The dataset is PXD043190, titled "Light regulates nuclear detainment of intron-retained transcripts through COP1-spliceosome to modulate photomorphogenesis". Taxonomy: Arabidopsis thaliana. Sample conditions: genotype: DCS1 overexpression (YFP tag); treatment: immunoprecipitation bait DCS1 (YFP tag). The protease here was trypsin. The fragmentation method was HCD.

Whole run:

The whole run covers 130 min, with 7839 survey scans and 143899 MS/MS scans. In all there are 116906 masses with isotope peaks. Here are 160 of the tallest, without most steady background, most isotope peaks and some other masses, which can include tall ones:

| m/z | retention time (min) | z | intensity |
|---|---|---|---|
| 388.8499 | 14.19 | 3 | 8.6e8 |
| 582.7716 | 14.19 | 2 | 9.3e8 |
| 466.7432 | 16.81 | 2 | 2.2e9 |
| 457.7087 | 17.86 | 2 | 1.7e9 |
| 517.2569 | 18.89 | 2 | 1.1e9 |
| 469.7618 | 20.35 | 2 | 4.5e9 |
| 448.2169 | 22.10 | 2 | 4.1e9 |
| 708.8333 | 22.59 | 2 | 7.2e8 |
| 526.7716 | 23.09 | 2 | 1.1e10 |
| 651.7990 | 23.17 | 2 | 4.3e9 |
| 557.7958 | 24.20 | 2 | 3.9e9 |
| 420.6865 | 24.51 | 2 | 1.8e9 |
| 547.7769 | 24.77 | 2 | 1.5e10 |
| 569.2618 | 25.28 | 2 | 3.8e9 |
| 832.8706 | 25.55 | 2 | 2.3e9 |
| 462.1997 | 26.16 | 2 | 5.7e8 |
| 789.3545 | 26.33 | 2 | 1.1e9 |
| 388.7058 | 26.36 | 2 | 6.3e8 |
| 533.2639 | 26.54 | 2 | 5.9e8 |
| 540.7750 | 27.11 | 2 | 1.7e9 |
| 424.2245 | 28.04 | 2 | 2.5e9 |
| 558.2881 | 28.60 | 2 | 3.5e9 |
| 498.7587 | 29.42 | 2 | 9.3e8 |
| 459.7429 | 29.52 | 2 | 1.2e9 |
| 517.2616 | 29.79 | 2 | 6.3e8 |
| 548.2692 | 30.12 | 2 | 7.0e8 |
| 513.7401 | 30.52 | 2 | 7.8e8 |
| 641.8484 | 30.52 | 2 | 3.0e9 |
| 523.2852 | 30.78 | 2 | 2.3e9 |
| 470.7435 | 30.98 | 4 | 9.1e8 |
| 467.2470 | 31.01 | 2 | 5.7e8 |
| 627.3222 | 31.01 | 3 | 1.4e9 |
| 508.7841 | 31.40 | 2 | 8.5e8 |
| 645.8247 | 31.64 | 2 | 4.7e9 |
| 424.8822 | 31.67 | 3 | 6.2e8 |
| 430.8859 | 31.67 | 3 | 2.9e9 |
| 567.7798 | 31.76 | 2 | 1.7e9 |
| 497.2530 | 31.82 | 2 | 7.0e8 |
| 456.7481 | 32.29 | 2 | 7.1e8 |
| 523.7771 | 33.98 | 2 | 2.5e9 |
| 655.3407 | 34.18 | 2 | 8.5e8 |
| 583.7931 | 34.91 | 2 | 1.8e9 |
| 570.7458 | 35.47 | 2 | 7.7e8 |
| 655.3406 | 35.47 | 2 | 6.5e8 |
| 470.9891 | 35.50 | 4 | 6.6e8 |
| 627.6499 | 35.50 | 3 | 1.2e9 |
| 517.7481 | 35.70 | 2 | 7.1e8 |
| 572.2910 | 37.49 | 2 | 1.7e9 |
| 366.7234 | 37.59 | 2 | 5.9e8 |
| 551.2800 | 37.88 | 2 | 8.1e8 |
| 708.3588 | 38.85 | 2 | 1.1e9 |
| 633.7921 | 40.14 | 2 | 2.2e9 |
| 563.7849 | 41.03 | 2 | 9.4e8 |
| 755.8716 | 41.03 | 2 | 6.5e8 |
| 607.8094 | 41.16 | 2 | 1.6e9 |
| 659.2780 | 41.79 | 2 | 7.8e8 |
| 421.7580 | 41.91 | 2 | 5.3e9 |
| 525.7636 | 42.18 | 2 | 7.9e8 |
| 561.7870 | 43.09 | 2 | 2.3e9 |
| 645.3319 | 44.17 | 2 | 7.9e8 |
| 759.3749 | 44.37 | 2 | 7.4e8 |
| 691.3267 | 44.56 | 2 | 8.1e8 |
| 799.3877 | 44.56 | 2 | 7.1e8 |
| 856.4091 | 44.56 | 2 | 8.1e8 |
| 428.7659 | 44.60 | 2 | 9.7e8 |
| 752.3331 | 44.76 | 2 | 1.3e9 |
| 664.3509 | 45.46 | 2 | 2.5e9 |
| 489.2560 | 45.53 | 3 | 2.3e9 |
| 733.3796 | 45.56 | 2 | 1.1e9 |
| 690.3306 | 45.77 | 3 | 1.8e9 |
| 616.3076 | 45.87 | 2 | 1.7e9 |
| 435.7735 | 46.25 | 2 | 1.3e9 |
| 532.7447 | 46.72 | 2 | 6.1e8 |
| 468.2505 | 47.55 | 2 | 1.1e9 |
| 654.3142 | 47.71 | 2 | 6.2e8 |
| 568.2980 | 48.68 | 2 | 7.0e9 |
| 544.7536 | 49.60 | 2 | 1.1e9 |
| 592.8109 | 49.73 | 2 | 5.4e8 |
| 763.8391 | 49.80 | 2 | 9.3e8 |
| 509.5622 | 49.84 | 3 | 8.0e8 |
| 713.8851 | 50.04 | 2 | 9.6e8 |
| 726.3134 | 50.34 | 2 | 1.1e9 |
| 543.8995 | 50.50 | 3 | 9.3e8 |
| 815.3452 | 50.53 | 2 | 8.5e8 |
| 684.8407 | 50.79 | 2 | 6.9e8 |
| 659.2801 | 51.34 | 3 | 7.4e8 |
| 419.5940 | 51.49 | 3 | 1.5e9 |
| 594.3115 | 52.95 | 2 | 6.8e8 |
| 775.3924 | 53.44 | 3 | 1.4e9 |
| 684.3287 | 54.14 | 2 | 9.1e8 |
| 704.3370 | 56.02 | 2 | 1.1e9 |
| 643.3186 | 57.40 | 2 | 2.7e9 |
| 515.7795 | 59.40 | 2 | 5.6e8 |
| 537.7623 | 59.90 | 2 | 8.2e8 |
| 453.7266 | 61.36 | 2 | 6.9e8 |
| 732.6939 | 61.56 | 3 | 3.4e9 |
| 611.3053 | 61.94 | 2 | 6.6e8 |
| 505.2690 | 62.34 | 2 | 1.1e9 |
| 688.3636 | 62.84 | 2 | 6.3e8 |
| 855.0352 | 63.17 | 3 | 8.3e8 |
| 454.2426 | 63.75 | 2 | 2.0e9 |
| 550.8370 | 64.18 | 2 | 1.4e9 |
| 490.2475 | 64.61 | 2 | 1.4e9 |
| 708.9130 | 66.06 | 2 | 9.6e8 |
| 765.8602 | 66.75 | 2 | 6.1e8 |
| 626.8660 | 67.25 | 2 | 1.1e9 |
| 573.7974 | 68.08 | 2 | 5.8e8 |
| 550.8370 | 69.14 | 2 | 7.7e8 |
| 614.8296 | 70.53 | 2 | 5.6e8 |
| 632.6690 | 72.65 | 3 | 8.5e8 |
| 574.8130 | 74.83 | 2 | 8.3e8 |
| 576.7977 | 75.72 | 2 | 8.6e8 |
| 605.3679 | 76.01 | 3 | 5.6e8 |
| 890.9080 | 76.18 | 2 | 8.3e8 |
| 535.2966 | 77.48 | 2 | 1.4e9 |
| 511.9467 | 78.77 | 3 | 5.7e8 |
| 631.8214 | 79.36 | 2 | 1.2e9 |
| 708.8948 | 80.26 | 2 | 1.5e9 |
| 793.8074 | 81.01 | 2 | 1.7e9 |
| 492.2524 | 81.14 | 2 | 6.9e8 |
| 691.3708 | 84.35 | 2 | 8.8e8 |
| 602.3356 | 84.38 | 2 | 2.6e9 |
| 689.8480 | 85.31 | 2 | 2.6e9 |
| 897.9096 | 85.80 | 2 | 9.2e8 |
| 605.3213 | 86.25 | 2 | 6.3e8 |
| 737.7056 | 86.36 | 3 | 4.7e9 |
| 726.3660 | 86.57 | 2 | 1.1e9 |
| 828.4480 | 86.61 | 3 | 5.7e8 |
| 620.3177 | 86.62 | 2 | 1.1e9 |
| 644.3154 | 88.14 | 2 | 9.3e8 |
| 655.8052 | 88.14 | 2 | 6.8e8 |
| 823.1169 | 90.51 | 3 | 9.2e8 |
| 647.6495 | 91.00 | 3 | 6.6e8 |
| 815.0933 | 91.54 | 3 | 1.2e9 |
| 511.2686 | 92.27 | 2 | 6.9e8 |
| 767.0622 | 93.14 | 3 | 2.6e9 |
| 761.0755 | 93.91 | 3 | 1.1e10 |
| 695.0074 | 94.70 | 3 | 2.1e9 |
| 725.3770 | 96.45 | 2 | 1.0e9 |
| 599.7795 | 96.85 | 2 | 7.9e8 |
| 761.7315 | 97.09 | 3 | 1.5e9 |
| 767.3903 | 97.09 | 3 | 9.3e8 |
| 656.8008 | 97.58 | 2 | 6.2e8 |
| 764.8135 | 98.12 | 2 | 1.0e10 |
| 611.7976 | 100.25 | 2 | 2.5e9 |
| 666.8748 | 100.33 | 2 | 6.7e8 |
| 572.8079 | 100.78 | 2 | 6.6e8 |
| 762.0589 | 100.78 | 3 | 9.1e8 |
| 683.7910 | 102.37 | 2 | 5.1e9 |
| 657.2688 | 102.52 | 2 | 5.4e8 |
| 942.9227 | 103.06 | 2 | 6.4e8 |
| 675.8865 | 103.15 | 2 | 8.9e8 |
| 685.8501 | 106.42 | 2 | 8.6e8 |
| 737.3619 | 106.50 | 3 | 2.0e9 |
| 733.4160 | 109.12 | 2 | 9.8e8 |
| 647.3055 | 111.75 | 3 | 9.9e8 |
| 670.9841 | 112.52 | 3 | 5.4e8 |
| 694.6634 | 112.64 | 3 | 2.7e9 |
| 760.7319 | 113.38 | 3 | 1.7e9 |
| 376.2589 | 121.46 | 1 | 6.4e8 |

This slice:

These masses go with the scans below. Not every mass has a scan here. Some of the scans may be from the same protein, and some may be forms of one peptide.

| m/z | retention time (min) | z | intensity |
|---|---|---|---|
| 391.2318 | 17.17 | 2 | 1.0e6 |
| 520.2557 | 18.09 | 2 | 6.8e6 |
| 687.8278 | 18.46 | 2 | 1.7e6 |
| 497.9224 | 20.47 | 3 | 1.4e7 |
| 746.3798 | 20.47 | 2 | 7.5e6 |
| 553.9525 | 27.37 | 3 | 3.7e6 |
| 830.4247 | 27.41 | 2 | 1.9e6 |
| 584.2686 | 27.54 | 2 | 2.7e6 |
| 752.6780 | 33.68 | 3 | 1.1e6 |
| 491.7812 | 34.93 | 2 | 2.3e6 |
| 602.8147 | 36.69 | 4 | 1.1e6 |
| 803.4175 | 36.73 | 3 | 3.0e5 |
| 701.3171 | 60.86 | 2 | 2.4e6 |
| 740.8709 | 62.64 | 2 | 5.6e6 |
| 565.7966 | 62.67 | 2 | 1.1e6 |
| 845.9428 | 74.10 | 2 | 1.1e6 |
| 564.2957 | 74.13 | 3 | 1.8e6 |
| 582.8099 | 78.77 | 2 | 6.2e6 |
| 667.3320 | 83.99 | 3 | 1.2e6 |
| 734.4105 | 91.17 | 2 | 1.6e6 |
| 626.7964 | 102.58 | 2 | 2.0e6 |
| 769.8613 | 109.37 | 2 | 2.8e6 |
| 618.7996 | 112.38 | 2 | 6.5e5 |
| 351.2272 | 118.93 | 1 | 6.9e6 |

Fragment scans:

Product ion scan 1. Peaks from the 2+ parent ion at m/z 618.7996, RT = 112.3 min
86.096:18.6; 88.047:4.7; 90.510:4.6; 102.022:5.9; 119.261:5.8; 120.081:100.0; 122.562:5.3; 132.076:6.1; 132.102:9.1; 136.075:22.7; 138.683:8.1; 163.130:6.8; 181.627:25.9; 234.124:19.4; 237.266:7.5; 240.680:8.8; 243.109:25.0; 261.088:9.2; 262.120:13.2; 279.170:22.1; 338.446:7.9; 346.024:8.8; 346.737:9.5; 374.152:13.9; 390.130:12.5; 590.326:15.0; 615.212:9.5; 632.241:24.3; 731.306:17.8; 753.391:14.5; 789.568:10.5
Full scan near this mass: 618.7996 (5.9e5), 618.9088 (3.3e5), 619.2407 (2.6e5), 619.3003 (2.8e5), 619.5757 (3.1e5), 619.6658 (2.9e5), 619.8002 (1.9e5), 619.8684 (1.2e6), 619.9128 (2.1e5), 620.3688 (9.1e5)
Proposed sequence: NQMEEVINFL
Chance of being right: 99%
Protein: Phosphatidylinositol 3,4,5-trisphosphate 3-phosphatase and protein-tyrosine-phosphatase PTEN2A (PTEN2A, Q9LT75)
Fragment annotation: 132.10 y1+, 279.17 y2+, 243.11 b2+, 374.15 b3+, 632.24 b5+, 731.31 b6+, 615.21 b5-NH3+, 234.12 int NF-CO, 262.12 int NF, 390.13 int MEE, 86.10 immonium L/I, 120.08 immonium F

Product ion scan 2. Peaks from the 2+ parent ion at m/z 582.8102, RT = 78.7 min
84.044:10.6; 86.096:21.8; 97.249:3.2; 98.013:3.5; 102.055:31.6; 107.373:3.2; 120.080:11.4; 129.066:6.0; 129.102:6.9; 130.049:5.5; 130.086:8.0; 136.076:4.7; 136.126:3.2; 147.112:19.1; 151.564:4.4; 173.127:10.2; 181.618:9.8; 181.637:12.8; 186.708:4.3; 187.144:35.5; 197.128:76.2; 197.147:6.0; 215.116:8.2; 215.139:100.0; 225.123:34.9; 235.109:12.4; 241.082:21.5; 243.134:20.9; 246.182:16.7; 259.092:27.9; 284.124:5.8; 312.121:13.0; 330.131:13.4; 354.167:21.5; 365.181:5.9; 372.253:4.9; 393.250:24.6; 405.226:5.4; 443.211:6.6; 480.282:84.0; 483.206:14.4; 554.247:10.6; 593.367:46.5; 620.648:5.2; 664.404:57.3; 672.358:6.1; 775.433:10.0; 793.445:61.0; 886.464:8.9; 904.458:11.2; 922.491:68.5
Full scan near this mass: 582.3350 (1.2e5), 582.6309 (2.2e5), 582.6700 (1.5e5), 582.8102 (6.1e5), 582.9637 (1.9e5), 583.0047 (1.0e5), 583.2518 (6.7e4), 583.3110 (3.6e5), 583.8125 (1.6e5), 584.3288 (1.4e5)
Proposed sequence: ELEEAISFVK
Chance of being right: 99%
Protein: Probable transmembrane GTPase FZO-like, chloroplastic (FZL, Q1KPV0)
Fragment annotation: 147.11 y1+, 246.18 y2+, 393.25 y3+, 480.28 y4+, 593.37 y5+, 664.40 y6+, 793.45 y7+, 922.49 y8+, 243.13 b2+, 129.10 y1-H2O+, 130.09 y1-NH3+, 775.43 y7-H2O+, 225.12 b2-H2O+, 354.17 b3-H2O+, 483.21 b4-H2O+, 554.25 b5-H2O+, 102.06 a1+, 215.14 a2+, 235.11 int SF, 241.08 int EE-H2O, 259.09 int EE, 312.12 int EEA-H2O, 330.13 int EEA, 443.21 int LEEA, 84.04 immonium E-H2O, 86.10 immonium L/I, 120.08 immonium F

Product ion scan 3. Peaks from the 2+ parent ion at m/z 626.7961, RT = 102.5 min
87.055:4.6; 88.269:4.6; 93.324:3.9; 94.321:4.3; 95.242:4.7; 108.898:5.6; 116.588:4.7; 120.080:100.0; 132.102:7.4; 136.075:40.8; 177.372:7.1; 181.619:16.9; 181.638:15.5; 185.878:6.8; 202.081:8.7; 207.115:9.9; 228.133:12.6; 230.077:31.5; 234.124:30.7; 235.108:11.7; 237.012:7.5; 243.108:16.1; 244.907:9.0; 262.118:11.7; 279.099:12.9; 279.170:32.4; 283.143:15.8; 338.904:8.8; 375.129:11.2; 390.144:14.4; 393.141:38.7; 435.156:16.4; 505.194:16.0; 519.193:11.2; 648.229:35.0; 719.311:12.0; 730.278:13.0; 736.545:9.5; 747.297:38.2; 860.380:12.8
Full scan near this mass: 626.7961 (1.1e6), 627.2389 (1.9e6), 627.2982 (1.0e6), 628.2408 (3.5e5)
Against scan 1, this peptide measures about 15.99 Da heavier. Recurring here: scan 1's b2+, y1+ and y2+. Shifted by that mass: scan 1's b3+ to 390.14, b5+ to 648.23, b6+ to 747.30.
Proposed sequence: NQM[Oxidation]EEVINFL
Chance of being right: 99%
Protein: Phosphatidylinositol 3,4,5-trisphosphate 3-phosphatase and protein-tyrosine-phosphatase PTEN2A (PTEN2A, Q9LT75)
Fragment annotation: 132.10 y1+, 279.17 y2+, 243.11 b2+, 390.14 b3+, 648.23 b5+, 747.30 b6+, 860.38 b7+, 87.06 a1+, 228.13 int IN, 234.12 int NF-CO, 262.12 int NF, 505.19 int M[Oxidation]EEV, 120.08 immonium F

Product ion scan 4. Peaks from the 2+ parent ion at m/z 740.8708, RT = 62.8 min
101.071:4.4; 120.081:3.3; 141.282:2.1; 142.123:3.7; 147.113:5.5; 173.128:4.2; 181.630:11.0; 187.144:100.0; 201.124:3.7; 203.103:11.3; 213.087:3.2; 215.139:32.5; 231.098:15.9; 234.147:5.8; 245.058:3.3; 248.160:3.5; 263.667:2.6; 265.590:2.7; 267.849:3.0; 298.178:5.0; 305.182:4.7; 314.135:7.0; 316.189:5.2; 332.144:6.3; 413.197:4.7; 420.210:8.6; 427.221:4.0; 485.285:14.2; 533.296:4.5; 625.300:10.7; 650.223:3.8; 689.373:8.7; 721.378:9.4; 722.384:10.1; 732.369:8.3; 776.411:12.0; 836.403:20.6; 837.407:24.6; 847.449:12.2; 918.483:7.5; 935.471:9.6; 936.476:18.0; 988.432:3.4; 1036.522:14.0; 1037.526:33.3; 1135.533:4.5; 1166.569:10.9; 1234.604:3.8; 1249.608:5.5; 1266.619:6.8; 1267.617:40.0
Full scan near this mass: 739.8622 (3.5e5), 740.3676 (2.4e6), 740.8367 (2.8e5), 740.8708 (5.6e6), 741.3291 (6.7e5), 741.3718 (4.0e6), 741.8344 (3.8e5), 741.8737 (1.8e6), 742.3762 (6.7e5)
Proposed sequence: TITETVDSTIDASK
Chance of being right: 99%
Protein: Alanine-tRNA ligase (At2g45060, Q94AZ5)
Fragment annotation: 147.11 y1+, 234.15 y2+, 305.18 y3+, 420.21 y4+, 533.30 y5+, 721.38 y7+, 836.40 y8+, 935.47 y9+, 1036.52 y10+, 1266.62 y12+, 215.14 b2+, 316.19 b3+, 625.30 y12-NH3++, 298.18 b3-H2O+, 427.22 b4-H2O+, 187.14 a2+, 732.37 parent-NH3++, 173.13 int TV-CO, 201.12 int TV, 203.10 int TE-CO, 213.09 int TE-H2O, 231.10 int TE, 314.14 int TET-H2O, 332.14 int TET

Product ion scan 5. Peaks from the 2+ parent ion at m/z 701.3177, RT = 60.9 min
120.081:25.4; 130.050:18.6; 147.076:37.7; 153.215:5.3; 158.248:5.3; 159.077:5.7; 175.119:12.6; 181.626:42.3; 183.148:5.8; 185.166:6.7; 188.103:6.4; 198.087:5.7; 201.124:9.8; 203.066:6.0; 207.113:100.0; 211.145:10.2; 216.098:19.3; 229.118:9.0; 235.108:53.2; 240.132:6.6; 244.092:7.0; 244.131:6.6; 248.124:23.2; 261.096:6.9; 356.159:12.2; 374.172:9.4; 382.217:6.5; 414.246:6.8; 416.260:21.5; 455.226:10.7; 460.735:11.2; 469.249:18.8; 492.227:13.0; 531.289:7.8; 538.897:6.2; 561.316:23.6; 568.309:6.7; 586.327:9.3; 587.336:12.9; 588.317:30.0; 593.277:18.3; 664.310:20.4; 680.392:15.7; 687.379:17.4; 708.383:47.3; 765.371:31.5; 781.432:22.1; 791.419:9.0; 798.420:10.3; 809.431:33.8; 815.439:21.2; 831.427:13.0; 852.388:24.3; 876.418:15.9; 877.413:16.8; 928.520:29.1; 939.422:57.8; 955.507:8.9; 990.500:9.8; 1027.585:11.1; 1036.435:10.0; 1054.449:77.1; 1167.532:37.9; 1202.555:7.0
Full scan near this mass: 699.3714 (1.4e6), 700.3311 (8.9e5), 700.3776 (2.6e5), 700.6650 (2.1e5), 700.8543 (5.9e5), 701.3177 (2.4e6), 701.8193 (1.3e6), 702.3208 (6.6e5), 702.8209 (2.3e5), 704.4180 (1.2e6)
Proposed sequence: SFLDSSTATGMER
Chance of being right: 99%
Protein: Probable transmembrane GTPase FZO-like, chloroplastic (FZL, Q1KPV0)
Fragment annotation: 175.12 y1+, 492.23 y4+, 593.28 y5+, 664.31 y6+, 852.39 y8+, 939.42 y9+, 1054.45 y10+, 1167.53 y11+, 235.11 b2+, 374.17 y7-H2O++, 1036.44 y10-H2O+, 207.11 a2+, 159.08 int TG, 201.12 int LD-CO, 203.07 int DS, 229.12 int LD, 120.08 immonium F

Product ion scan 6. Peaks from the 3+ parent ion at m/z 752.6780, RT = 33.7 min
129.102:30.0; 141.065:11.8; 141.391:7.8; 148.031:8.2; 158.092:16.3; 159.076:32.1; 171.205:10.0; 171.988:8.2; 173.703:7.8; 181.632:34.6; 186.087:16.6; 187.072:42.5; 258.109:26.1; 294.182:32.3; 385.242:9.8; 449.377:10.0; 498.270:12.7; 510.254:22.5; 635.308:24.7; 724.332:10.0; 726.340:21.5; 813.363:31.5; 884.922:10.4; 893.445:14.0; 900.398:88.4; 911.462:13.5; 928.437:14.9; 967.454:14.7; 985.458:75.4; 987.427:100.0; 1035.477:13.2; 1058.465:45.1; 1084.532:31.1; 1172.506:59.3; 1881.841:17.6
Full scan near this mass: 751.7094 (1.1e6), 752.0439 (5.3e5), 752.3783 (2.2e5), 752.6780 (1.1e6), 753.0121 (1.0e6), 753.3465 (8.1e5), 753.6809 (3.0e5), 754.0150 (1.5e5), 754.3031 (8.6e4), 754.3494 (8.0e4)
Proposed sequence: GEATEKPSGAGVNASSSSESEFK
Chance of being right: 99%
Protein: Phosphatidylinositol 3,4,5-trisphosphate 3-phosphatase and protein-tyrosine-phosphatase PTEN2A (PTEN2A, Q9LT75)
Fragment annotation: 294.18 y2+, 510.25 y4+, 813.36 y7+, 900.40 y8+, 987.43 y9+, 1058.47 y10+, 1172.51 y11+, 884.92 y18++, 1035.48 y21++, 187.07 b2+, 258.11 b3+, 928.44 b10+, 985.46 b11+, 1084.53 b12+, 635.31 b14++, 129.10 y1-H2O+, 967.45 b11-H2O+, 159.08 a2+, 158.09 int NA-CO, 186.09 int NA

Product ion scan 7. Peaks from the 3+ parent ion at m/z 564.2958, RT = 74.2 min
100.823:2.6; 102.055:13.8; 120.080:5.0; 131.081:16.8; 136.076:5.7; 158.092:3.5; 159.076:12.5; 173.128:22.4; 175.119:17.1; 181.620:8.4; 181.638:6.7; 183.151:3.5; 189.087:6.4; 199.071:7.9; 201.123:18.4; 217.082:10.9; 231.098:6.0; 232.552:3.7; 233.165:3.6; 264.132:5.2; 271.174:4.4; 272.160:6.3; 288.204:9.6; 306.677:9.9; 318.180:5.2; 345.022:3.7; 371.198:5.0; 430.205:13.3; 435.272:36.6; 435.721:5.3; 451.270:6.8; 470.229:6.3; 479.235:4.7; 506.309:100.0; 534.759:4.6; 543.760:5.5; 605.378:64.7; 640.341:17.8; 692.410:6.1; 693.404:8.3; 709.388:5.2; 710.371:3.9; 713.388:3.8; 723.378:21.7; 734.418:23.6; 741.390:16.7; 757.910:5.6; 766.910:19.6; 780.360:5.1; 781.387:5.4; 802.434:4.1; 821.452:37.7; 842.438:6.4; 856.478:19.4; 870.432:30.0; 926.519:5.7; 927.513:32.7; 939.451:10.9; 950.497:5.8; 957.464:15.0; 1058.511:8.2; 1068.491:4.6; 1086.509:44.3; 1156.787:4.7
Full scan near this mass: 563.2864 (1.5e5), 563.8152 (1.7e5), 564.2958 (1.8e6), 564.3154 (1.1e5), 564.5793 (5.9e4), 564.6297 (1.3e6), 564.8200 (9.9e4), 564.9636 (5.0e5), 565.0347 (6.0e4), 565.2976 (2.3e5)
Proposed sequence: SADRPLTESEVAFLR
Chance of being right: 99%
Protein: Probable transmembrane GTPase FZO-like, chloroplastic (FZL, Q1KPV0)
Fragment annotation: 175.12 y1+, 288.20 y2+, 435.27 y3+, 506.31 y4+, 605.38 y5+, 734.42 y6+, 821.45 y7+, 950.50 y8+, 709.39 y12++, 766.91 y13++, 802.43 y14++, 159.08 b2+, 430.21 b4+, 264.13 b5++, 640.34 b6+, 741.39 b7+, 371.20 b7++, 870.43 b8+, 435.72 b8++, 957.46 b9+, 479.24 b9++, 1086.51 b10+, 543.76 b10++, 158.09 y1-NH3+, 271.17 y2-NH3+, 757.91 y13-H2O++, 723.38 b7-H2O+, 939.45 b9-H2O+, 470.23 b9-H2O++, 1068.49 b10-H2O+, 131.08 a2+, 842.44 a8+, 1058.51 a10+, 189.09 int ES-CO, 199.07 int ES-H2O, 217.08 int ES, 231.10 int TE, 318.18 int VAF, 102.06 immonium E, 120.08 immonium F

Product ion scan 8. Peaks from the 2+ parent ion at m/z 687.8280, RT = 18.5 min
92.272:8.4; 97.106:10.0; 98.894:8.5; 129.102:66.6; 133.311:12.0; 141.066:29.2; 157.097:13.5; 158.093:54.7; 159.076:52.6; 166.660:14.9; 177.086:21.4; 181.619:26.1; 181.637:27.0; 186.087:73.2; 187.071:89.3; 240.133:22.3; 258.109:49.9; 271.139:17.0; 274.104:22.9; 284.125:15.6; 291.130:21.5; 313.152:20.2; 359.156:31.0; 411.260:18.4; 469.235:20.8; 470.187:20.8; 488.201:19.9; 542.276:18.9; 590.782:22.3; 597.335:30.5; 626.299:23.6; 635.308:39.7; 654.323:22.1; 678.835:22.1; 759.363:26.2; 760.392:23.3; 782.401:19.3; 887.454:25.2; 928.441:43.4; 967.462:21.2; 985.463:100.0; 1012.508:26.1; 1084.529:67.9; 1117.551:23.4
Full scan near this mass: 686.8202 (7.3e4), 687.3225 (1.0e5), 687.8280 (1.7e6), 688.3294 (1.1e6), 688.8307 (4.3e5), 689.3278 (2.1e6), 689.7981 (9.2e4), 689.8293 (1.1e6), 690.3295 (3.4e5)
Against scan 6, the neutral mass is about 881.37 Da lighter. Shared peaks include that scan's b2+, b3+, b10+, b11+, b12+ and b14++. Shifted by that mass: scan 6's y11+ to 291.13 (y3+ here).
Proposed sequence: GEATEKPSGAGVNAS
Chance of being right: 99%
Protein: Phosphatidylinositol 3,4,5-trisphosphate 3-phosphatase and protein-tyrosine-phosphatase PTEN2A (PTEN2A, Q9LT75)
Fragment annotation: 177.09 y2+, 291.13 y3+, 759.36 y9+, 887.45 y10+, 1117.55 y12+, 187.07 b2+, 258.11 b3+, 359.16 b4+, 488.20 b5+, 928.44 b10+, 985.46 b11+, 1084.53 b12+, 635.31 b14++, 274.10 y3-NH3+, 470.19 b5-H2O+, 967.46 b11-H2O+, 590.78 b13-H2O++, 626.30 b14-H2O++, 159.08 a2+, 678.84 parent-H2O++, 129.10 int GV-CO, 157.10 int GV, 158.09 int NA-CO, 186.09 int NA, 271.14 int GVN, 313.15 int PSGA

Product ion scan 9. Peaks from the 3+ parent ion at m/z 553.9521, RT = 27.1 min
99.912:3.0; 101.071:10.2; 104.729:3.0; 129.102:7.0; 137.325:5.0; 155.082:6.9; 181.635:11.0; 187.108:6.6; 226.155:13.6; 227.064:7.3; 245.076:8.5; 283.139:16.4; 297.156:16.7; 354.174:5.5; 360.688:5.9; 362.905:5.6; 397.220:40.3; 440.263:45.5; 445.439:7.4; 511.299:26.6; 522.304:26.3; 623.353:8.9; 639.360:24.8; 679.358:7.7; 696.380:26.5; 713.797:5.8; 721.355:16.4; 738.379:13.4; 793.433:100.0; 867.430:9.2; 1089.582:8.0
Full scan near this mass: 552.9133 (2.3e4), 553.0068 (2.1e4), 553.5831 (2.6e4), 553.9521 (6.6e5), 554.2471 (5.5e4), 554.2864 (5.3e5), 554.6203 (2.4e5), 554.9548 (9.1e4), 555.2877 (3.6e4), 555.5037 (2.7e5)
Proposed sequence: EDTPKPAQPGQAPRPA
Chance of being right: 99%
Protein: Small ribosomal subunit protein eS26x (RPS26C, Q9LYK9)
Fragment annotation: 187.11 y2+, 440.26 y4+, 511.30 y5+, 639.36 y6+, 696.38 y7+, 793.43 y8+, 397.22 y8++, 1089.58 y11+, 245.08 b2+, 867.43 b8+, 679.36 y7-NH3+, 227.06 b2-H2O+, 721.36 b7-H2O+, 155.08 int PG, 226.16 int PK, 283.14 int QPG, 297.16 int PAQ, 522.30 int PKPAQ, 101.07 immonium Q

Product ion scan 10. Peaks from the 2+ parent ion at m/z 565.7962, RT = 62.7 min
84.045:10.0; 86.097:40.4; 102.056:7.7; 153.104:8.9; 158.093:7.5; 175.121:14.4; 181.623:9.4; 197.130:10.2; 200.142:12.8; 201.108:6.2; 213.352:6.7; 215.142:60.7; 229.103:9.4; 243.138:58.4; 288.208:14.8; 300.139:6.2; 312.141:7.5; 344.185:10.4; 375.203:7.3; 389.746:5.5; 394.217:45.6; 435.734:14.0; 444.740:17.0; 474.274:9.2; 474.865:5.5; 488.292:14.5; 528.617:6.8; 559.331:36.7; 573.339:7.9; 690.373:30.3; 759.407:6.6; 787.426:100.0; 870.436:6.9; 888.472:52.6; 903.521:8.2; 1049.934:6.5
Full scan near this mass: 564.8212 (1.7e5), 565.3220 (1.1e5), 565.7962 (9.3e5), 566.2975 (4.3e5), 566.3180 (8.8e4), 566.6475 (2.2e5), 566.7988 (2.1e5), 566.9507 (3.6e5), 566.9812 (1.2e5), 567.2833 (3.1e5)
Proposed sequence: LETPMAIAER
Chance of being right: 99%
Protein: Probable transmembrane GTPase FZO-like, chloroplastic (FZL, Q1KPV0)
Fragment annotation: 175.12 y1+, 375.20 y3+, 488.29 y4+, 559.33 y5+, 690.37 y6+, 787.43 y7+, 394.22 y7++, 888.47 y8+, 444.74 y8++, 243.14 b2+, 344.19 b3+, 158.09 y1-NH3+, 435.73 y8-H2O++, 215.14 a2+, 201.11 int PM-CO, 229.10 int PM, 300.14 int PMA, 84.05 immonium E-H2O, 86.10 immonium L/I, 102.06 immonium E

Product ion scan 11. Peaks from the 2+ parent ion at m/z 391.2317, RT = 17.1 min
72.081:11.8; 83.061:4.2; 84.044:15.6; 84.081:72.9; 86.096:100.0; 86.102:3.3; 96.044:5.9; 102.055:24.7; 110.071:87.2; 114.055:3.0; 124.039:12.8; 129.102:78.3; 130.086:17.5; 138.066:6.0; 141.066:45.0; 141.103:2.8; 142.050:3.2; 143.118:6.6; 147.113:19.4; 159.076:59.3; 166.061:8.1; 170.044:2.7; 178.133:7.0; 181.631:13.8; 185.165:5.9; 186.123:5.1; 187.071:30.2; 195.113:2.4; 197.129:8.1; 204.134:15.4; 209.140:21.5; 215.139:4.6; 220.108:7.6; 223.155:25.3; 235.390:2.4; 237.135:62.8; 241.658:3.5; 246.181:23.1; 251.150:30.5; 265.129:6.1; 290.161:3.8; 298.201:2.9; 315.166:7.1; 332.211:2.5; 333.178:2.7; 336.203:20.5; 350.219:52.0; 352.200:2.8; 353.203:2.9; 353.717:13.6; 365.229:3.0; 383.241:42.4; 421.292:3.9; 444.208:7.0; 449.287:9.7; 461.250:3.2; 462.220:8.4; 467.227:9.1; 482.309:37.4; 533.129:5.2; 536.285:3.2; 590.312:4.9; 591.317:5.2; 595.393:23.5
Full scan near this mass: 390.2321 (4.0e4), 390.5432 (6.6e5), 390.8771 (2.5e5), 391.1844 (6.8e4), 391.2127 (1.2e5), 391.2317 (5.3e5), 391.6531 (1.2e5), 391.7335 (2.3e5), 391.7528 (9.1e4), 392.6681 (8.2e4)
Proposed sequence: [Acetyl]-GSLVHVK
Chance of being right: 98%
Protein: hypothetical protein (At2g40230, A0A178VQ44)
Fragment annotation: 147.11 y1+, 246.18 y2+, 383.24 y3+, 482.31 y4+, 241.66 y4++, 595.39 y5+, 298.20 y5++, 187.07 b2+, 536.29 b5+, 129.10 y1-H2O+, 130.09 y1-NH3+, 365.23 y3-H2O+, 159.08 a2+, 209.14 int VH-CO, 237.14 int VH, 336.20 int VHV, 350.22 int LVH, 449.29 int LVHV, 72.08 immonium V, 84.08 immonium K-NH3, 86.10 immonium L/I, 110.07 immonium H
Likely also present: HLTDLKEEGK (3+, m/z 390.54): 204.13 y2+, 251.15 b2+, 333.18 y3+, 352.20 b3+, 462.22 y4+, 467.23 b4+, 590.31 y5+

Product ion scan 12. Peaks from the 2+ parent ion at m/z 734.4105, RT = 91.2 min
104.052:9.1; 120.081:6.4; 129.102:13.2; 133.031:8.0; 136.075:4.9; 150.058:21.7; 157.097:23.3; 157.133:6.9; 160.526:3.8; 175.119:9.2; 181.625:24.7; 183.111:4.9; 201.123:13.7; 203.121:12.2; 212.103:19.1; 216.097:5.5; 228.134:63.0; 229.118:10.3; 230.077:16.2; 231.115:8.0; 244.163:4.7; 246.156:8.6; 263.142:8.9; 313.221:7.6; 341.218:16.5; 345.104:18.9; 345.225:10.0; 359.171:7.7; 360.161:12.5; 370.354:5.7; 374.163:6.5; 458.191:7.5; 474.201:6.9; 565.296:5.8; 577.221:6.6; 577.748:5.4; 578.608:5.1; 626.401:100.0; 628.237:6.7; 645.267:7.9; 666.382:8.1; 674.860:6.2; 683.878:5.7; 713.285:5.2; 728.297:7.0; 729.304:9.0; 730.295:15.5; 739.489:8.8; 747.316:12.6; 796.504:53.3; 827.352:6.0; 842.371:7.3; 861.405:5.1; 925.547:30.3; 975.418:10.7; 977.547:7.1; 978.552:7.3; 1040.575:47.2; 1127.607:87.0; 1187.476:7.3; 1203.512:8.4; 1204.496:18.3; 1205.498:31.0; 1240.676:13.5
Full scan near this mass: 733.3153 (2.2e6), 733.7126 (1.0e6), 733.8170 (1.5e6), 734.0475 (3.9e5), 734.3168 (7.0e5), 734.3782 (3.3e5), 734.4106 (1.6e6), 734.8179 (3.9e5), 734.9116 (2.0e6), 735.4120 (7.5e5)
Proposed sequence: GVALSDEGLPAIVAR
Chance of being right: 99%
Protein: Probable transmembrane GTPase FZO-like, chloroplastic (FZL, Q1KPV0)
Fragment annotation: 175.12 y1+, 246.16 y2+, 345.23 y3+, 626.40 y6+, 739.49 y7+, 796.50 y8+, 925.55 y9+, 1040.58 y10+, 1127.61 y11+, 1240.68 y12+, 157.10 b2+, 228.13 b3+, 341.22 b4+, 129.10 a2+, 313.22 a4+, 183.11 int LS-H2O, 201.12 int LS

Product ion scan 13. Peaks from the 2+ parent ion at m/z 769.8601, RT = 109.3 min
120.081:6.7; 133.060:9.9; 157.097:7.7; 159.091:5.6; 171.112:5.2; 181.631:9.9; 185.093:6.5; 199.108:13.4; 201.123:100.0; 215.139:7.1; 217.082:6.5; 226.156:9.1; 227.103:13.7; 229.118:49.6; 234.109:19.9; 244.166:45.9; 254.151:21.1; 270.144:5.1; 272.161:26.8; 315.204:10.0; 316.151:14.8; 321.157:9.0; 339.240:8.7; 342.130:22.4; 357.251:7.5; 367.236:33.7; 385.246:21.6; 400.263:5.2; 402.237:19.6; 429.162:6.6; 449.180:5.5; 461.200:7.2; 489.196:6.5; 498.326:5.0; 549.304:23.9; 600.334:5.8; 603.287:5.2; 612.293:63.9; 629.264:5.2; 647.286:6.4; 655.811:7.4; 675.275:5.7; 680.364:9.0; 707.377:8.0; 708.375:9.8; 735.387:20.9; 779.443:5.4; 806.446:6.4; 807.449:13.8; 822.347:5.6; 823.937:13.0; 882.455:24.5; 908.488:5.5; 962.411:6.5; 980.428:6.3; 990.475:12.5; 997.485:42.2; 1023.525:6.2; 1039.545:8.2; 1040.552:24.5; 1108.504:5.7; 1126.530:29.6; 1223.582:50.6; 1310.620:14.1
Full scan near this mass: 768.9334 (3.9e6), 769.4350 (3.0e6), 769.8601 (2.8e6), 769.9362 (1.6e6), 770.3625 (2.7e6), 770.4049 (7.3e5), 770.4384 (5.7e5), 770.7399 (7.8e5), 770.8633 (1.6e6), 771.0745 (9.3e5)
Proposed sequence: DLSPEDFWFSAPK
Chance of being right: 99%
Protein: Phosphatidylinositol 3,4,5-trisphosphate 3-phosphatase and protein-tyrosine-phosphatase PTEN2A (PTEN2A, Q9LT75)
Fragment annotation: 244.17 y2+, 315.20 y3+, 402.24 y4+, 549.30 y5+, 735.39 y6+, 882.46 y7+, 997.49 y8+, 1126.53 y9+, 1223.58 y10+, 612.29 y10++, 1310.62 y11+, 655.81 y11++, 229.12 b2+, 316.15 b3+, 226.16 y2-H2O+, 1108.50 y9-H2O+, 603.29 y10-H2O++, 647.29 y11-NH3++, 201.12 a2+, 157.10 int SP-CO, 185.09 int SP, 199.11 int PE-CO, 227.10 int PE, 342.13 int PED, 429.16 int SPED, 449.18 int DFW, 822.35 int PEDFWF, 120.08 immonium F, 159.09 immonium W

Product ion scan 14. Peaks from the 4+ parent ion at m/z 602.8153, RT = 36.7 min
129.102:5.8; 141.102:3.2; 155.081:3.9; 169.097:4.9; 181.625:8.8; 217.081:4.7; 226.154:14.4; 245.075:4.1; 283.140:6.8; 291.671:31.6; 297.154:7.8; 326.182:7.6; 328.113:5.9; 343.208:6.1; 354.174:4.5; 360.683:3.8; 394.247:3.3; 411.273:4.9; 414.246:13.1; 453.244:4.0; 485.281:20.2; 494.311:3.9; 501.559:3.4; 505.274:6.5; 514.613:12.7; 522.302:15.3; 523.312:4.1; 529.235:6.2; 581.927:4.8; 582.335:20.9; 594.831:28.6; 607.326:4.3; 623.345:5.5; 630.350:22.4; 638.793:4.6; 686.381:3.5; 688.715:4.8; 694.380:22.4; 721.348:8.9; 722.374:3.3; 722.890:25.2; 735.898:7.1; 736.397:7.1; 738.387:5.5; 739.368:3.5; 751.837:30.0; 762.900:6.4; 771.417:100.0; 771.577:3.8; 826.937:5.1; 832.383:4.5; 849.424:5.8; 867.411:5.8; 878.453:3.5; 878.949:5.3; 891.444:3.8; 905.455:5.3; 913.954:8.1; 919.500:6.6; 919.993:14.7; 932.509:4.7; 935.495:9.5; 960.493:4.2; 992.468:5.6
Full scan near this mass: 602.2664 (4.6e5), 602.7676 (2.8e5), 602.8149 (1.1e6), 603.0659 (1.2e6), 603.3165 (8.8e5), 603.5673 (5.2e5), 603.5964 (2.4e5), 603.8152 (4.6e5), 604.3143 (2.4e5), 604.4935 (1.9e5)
Compared with scan 9, the neutral mass is about 748.40 Da heavier. Recurring here: that scan's b2+ and b8+. Shifted by that mass, divided by the ion's charge: that scan's y2+ to 935.50 (y11+ here), y8++ to 771.42 (y17++ here).
Proposed sequence: EDTPKPAQPGQAPRPAGGAPAAPRA
Chance of being right: 99%
Protein: Small ribosomal subunit protein eS26x (RPS26C, Q9LYK9)
Fragment annotation: 343.21 y3+, 414.25 y4+, 485.28 y5+, 582.34 y6+, 291.67 y6++, 935.50 y11+, 594.83 y13++, 630.35 y14++, 694.38 y15++, 722.89 y16++, 771.42 y17++, 514.61 y17+++, 919.50 y20++, 245.08 b2+, 739.37 b7+, 867.41 b8+, 913.95 b19++, 326.18 y3-NH3+, 762.90 y17-NH3++, 826.94 y18-NH3++, 328.11 b3-H2O+, 721.35 b7-H2O+, 905.46 b19-NH3++, 217.08 a2+, 141.10 int PA-CO, 155.08 int PG, 169.10 int PA, 226.15 int PK, 283.14 int QPG, 297.15 int PAQ, 354.17 int AQPG, 394.25 int PKPA, 522.30 int PKPAQ, 607.33 int PGQAPR

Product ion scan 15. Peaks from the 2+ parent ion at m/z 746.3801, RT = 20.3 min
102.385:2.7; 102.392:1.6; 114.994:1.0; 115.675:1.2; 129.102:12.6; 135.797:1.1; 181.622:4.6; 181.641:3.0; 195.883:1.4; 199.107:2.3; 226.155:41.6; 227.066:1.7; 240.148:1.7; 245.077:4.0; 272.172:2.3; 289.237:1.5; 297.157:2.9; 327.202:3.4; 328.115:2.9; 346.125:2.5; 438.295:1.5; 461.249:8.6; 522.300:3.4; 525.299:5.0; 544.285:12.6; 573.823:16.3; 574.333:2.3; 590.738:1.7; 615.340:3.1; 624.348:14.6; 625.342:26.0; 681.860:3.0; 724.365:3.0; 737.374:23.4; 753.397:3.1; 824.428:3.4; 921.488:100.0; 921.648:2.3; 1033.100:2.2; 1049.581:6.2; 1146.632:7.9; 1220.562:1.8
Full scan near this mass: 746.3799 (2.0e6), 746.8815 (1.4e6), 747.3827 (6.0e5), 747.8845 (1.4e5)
Against scan 9, the neutral mass is about 168.09 Da lighter. The peaks in common include scan 9's b2+. Shifted by that mass: that scan's y4+ to 272.17 (y2+ here), y8+ to 625.34 (y6+ here), y11+ to 921.49 (y9+ here).
Proposed sequence: EDTPKPAQPGQAPR
Chance of being right: 99%
Protein: Small ribosomal subunit protein eS26x (RPS26C, Q9LYK9)
Fragment annotation: 272.17 y2+, 625.34 y6+, 753.40 y7+, 824.43 y8+, 921.49 y9+, 461.25 y9++, 1049.58 y10+, 525.30 y10++, 1146.63 y11+, 573.82 y11++, 624.35 y12++, 681.86 y13++, 245.08 b2+, 346.13 b3+, 615.34 y12-H2O++, 227.07 b2-H2O+, 328.12 b3-H2O+, 737.37 parent-H2O++, 199.11 int TP, 226.16 int PK, 297.16 int PAQ, 327.20 int TPK, 522.30 int PKPAQ

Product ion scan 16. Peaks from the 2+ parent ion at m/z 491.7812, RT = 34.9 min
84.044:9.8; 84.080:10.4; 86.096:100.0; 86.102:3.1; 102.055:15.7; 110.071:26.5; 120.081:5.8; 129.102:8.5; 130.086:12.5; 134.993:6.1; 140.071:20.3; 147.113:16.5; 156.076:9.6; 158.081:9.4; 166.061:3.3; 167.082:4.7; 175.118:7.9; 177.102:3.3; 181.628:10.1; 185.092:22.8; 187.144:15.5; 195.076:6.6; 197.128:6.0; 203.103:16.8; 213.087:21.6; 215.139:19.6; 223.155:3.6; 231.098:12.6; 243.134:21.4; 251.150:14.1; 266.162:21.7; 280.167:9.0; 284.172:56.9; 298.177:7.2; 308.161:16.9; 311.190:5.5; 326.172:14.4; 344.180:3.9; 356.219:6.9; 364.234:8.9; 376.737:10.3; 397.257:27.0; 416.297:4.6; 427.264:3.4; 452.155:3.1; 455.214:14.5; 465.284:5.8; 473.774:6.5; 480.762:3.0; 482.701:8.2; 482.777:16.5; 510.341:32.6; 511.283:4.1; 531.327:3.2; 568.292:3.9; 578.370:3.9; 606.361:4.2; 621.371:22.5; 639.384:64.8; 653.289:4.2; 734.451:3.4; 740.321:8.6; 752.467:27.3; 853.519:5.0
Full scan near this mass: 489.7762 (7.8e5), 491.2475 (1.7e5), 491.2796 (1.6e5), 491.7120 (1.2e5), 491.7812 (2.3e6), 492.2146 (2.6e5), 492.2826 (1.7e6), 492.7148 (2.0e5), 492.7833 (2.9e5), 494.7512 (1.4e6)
Proposed sequence: ETIEIIHK
Chance of being right: 99%
Protein: Probable transmembrane GTPase FZO-like, chloroplastic (FZL, Q1KPV0)
Fragment annotation: 147.11 y1+, 284.17 y2+, 397.26 y3+, 510.34 y4+, 639.38 y5+, 752.47 y6+, 376.74 y6++, 853.52 y7+, 427.26 y7++, 231.10 b2+, 344.18 b3+, 129.10 y1-H2O+, 130.09 y1-NH3+, 266.16 y2-H2O+, 621.37 y5-H2O+, 311.19 y5-H2O++, 734.45 y6-H2O+, 213.09 b2-H2O+, 326.17 b3-H2O+, 455.21 b4-H2O+, 102.06 a1+, 203.10 a2+, 482.78 parent-H2O++, 187.14 int TI-CO, 197.13 int TI-H2O, 215.14 int TI, 223.16 int IH-CO, 243.13 int IE, 251.15 int IH, 356.22 int IEI, 364.23 int IIH, 84.04 immonium E-H2O, 84.08 immonium K-NH3, 86.10 immonium L/I, 110.07 immonium H

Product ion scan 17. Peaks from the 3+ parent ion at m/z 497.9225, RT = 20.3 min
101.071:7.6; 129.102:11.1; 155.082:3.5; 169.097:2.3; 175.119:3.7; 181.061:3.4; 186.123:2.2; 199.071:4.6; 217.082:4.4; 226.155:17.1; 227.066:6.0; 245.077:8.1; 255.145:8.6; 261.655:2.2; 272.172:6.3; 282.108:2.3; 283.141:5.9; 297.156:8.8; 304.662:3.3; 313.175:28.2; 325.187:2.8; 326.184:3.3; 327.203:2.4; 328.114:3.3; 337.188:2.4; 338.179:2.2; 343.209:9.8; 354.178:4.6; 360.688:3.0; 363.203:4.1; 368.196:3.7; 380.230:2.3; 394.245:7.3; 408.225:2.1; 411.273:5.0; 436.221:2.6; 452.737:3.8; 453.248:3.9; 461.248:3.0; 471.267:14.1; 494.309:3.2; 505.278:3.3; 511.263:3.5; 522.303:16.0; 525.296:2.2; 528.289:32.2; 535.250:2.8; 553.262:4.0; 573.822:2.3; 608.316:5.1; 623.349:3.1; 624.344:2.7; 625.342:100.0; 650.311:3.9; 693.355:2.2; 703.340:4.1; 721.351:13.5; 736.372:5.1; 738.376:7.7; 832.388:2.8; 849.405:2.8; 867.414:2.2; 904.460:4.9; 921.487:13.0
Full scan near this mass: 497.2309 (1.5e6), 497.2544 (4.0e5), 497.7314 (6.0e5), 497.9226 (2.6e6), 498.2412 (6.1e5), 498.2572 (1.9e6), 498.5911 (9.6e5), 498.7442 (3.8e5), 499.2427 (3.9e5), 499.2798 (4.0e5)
Same neutral mass as scan 15, at another charge and at about the same time. The peaks in common include that scan's b2+, y2+, y6+, y9+, y9++, y10++, y11++ and y12++.
Proposed sequence: EDTPKPAQPGQAPR
Chance of being right: 99%
Protein: Small ribosomal subunit protein eS26x (RPS26C, Q9LYK9)
Fragment annotation: 175.12 y1+, 272.17 y2+, 343.21 y3+, 471.27 y4+, 528.29 y5+, 625.34 y6+, 313.18 y6++, 921.49 y9+, 461.25 y9++, 525.30 y10++, 573.82 y11++, 624.34 y12++, 245.08 b2+, 867.41 b8+, 255.15 y2-NH3+, 326.18 y3-NH3+, 511.26 y5-NH3+, 608.32 y6-NH3+, 304.66 y6-NH3++, 736.37 y7-NH3+, 904.46 y9-NH3+, 452.74 y9-NH3++, 227.07 b2-H2O+, 328.11 b3-H2O+, 553.26 b5-H2O+, 650.31 b6-H2O+, 721.35 b7-H2O+, 849.41 b8-H2O+, 217.08 a2+, 155.08 int PG, 169.10 int PA, 226.16 int PK, 283.14 int QPG, 297.16 int PAQ, 327.20 int TPK, 354.18 int AQPG, 394.25 int PKPA, 522.30 int PKPAQ, 101.07 immonium Q

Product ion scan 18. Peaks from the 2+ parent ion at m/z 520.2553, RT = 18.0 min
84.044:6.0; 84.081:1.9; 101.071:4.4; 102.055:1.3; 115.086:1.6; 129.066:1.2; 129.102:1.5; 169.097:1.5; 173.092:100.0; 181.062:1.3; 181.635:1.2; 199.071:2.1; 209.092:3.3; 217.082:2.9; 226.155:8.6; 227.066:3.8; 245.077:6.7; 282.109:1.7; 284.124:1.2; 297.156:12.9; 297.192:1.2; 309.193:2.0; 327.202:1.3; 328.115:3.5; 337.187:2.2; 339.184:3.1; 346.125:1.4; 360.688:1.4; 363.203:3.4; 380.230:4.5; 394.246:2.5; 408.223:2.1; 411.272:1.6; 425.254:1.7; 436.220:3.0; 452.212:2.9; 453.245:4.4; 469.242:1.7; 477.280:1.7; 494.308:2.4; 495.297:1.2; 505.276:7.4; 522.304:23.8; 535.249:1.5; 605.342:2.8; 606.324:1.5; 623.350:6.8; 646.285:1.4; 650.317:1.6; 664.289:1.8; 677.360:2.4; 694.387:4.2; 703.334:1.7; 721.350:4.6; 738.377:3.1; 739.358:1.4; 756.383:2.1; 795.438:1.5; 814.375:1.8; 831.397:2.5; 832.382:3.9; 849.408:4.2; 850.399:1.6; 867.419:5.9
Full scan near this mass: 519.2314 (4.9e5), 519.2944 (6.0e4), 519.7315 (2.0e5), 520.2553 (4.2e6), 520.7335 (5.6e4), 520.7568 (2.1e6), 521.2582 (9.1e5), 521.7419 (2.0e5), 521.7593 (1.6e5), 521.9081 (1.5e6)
Relative to scan 15, this peptide measures about 452.25 Da lighter. Shared peaks include that scan's b2+ and b3+. Moved by the same mass: that scan's y6+ to 173.09 (y2+ here), y9+ to 469.24 (y5+ here), y11+ to 694.39 (y7+ here).
Proposed sequence: EDTPKPAQPG
Chance of being right: 99%
Protein: Small ribosomal subunit protein eS26x (RPS26C, Q9LYK9)
Fragment annotation: 173.09 y2+, 469.24 y5+, 694.39 y7+, 795.44 y8+, 245.08 b2+, 346.13 b3+, 739.36 b7+, 867.42 b8+, 284.12 y3-NH3+, 452.21 y5-NH3+, 677.36 y7-NH3+, 339.18 y7-NH3++, 227.07 b2-H2O+, 328.12 b3-H2O+, 650.32 b6-H2O+, 721.35 b7-H2O+, 849.41 b8-H2O+, 850.40 b8-NH3+, 102.06 a1+, 217.08 a2+, 169.10 int PA, 226.16 int PK, 297.16 int PAQ, 297.19 int KPA, 309.19 int TPK-H2O, 327.20 int TPK, 394.25 int PKPA, 425.25 int KPAQ, 522.30 int PKPAQ, 84.04 immonium E-H2O, 84.08 immonium K-NH3, 101.07 immonium Q

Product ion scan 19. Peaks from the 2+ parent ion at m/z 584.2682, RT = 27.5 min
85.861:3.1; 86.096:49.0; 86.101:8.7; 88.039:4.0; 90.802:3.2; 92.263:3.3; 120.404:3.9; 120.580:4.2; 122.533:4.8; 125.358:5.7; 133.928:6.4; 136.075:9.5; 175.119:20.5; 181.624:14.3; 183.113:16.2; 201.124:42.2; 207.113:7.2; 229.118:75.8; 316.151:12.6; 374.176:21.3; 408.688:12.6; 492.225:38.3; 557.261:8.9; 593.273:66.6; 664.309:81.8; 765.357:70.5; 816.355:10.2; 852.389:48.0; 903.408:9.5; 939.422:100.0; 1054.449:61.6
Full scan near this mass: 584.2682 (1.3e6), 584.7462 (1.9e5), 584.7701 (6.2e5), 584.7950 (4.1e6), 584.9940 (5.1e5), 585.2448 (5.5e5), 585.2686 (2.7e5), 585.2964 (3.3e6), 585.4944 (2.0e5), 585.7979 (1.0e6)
Against scan 5, this peptide measures about 234.10 Da lighter. Recurring here: scan 5's y1+, y4+, y5+, y6+, y8+, y9+ and y10+.
Proposed sequence: LDSSTATGMER
Chance of being right: 99%
Protein: Probable transmembrane GTPase FZO-like, chloroplastic (FZL, Q1KPV0)
Fragment annotation: 175.12 y1+, 492.23 y4+, 593.27 y5+, 664.31 y6+, 765.36 y7+, 852.39 y8+, 939.42 y9+, 1054.45 y10+, 229.12 b2+, 316.15 b3+, 374.18 y7-H2O++, 557.26 b6-H2O+, 201.12 a2+, 86.10 immonium L/I, 88.04 immonium D

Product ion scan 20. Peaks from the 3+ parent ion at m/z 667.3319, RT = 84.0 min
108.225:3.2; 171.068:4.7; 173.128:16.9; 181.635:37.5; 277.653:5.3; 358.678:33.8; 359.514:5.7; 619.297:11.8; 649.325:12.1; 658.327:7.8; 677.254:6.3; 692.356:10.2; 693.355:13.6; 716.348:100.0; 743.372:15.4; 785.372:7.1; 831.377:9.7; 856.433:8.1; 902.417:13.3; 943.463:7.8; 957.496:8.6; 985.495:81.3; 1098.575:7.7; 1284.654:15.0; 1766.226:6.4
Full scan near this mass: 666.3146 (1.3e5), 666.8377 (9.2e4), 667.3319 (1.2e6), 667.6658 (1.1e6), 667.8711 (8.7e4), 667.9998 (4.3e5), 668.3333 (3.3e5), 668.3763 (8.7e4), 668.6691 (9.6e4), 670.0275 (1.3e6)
Proposed sequence: SLVGRDDLEIADPGSNWR
Chance of being right: 90%
Protein: Probable transmembrane GTPase FZO-like, chloroplastic (FZL, Q1KPV0)
Fragment annotation: 619.30 y5+, 716.35 y6+, 358.68 y6++, 831.38 y7+, 902.42 y8+, 743.37 b7+, 985.50 b9+, 1098.58 b10+, 1284.65 b12+, 173.13 a2+, 957.50 a9+

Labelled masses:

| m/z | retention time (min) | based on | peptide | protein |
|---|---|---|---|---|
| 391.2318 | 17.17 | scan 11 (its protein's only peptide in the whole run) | [Acetyl]-GSLVHVK | hypothetical protein (A0A178VQ44) (rests on one peptide) |
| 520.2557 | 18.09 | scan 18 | EDTPKPAQPG | RPS26C |
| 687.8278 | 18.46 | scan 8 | GEATEKPSGAGVNAS | PTEN2A |
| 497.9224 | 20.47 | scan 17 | EDTPKPAQPGQAPR | RPS26C |
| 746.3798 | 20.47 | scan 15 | EDTPKPAQPGQAPR | RPS26C |
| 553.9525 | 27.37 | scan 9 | EDTPKPAQPGQAPRPA | RPS26C |
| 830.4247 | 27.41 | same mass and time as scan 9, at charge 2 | EDTPKPAQPGQAPRPA | RPS26C |
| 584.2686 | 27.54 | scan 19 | LDSSTATGMER | FZL |
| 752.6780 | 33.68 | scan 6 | GEATEKPSGAGVNASSSSESEFK | PTEN2A |
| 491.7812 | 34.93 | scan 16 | ETIEIIHK | FZL |
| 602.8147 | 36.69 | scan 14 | EDTPKPAQPGQAPRPAGGAPAAPRA | RPS26C |
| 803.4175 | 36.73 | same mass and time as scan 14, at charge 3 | EDTPKPAQPGQAPRPAGGAPAAPRA | RPS26C |
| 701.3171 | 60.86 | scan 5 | SFLDSSTATGMER | FZL |
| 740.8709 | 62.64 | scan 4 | TITETVDSTIDASK | Alanine-tRNA ligase (Q94AZ5) |
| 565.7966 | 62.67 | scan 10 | LETPMAIAER | FZL |
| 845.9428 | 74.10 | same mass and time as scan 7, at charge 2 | SADRPLTESEVAFLR | FZL |
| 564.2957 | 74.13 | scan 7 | SADRPLTESEVAFLR | FZL |
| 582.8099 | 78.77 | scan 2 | ELEEAISFVK | FZL |
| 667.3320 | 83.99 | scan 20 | SLVGRDDLEIADPGSNWR | FZL |
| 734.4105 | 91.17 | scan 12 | GVALSDEGLPAIVAR | FZL |
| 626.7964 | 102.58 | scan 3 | NQM[Oxidation]EEVINFL | PTEN2A |
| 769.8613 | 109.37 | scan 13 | DLSPEDFWFSAPK | PTEN2A |
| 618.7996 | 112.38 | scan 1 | NQMEEVINFL | PTEN2A |
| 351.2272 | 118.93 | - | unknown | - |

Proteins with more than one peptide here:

- Scans 1, 3, 6, 8 and 13: 4 peptides of Phosphatidylinositol 3,4,5-trisphosphate 3-phosphatase and protein-tyrosine-phosphatase PTEN2A (PTEN2A, Q9LT75). These scans cover residues 187-196, 372-384 and 569-591 of its 611 residues.
- Scans 2, 5, 7, 10, 12, 16, 19 and 20: 8 peptides of Probable transmembrane GTPase FZO-like, chloroplastic (FZL, Q1KPV0). These scans cover residues 157-171, 321-328, 456-470, 494-503, 534-551, 564-576 and 581-590 of its 912 residues.
- Scans 9, 14, 15, 17 and 18: 4 peptides of Small ribosomal subunit protein eS26x (RPS26C, Q9LYK9). These scans cover residues 106-130 of its 130 residues.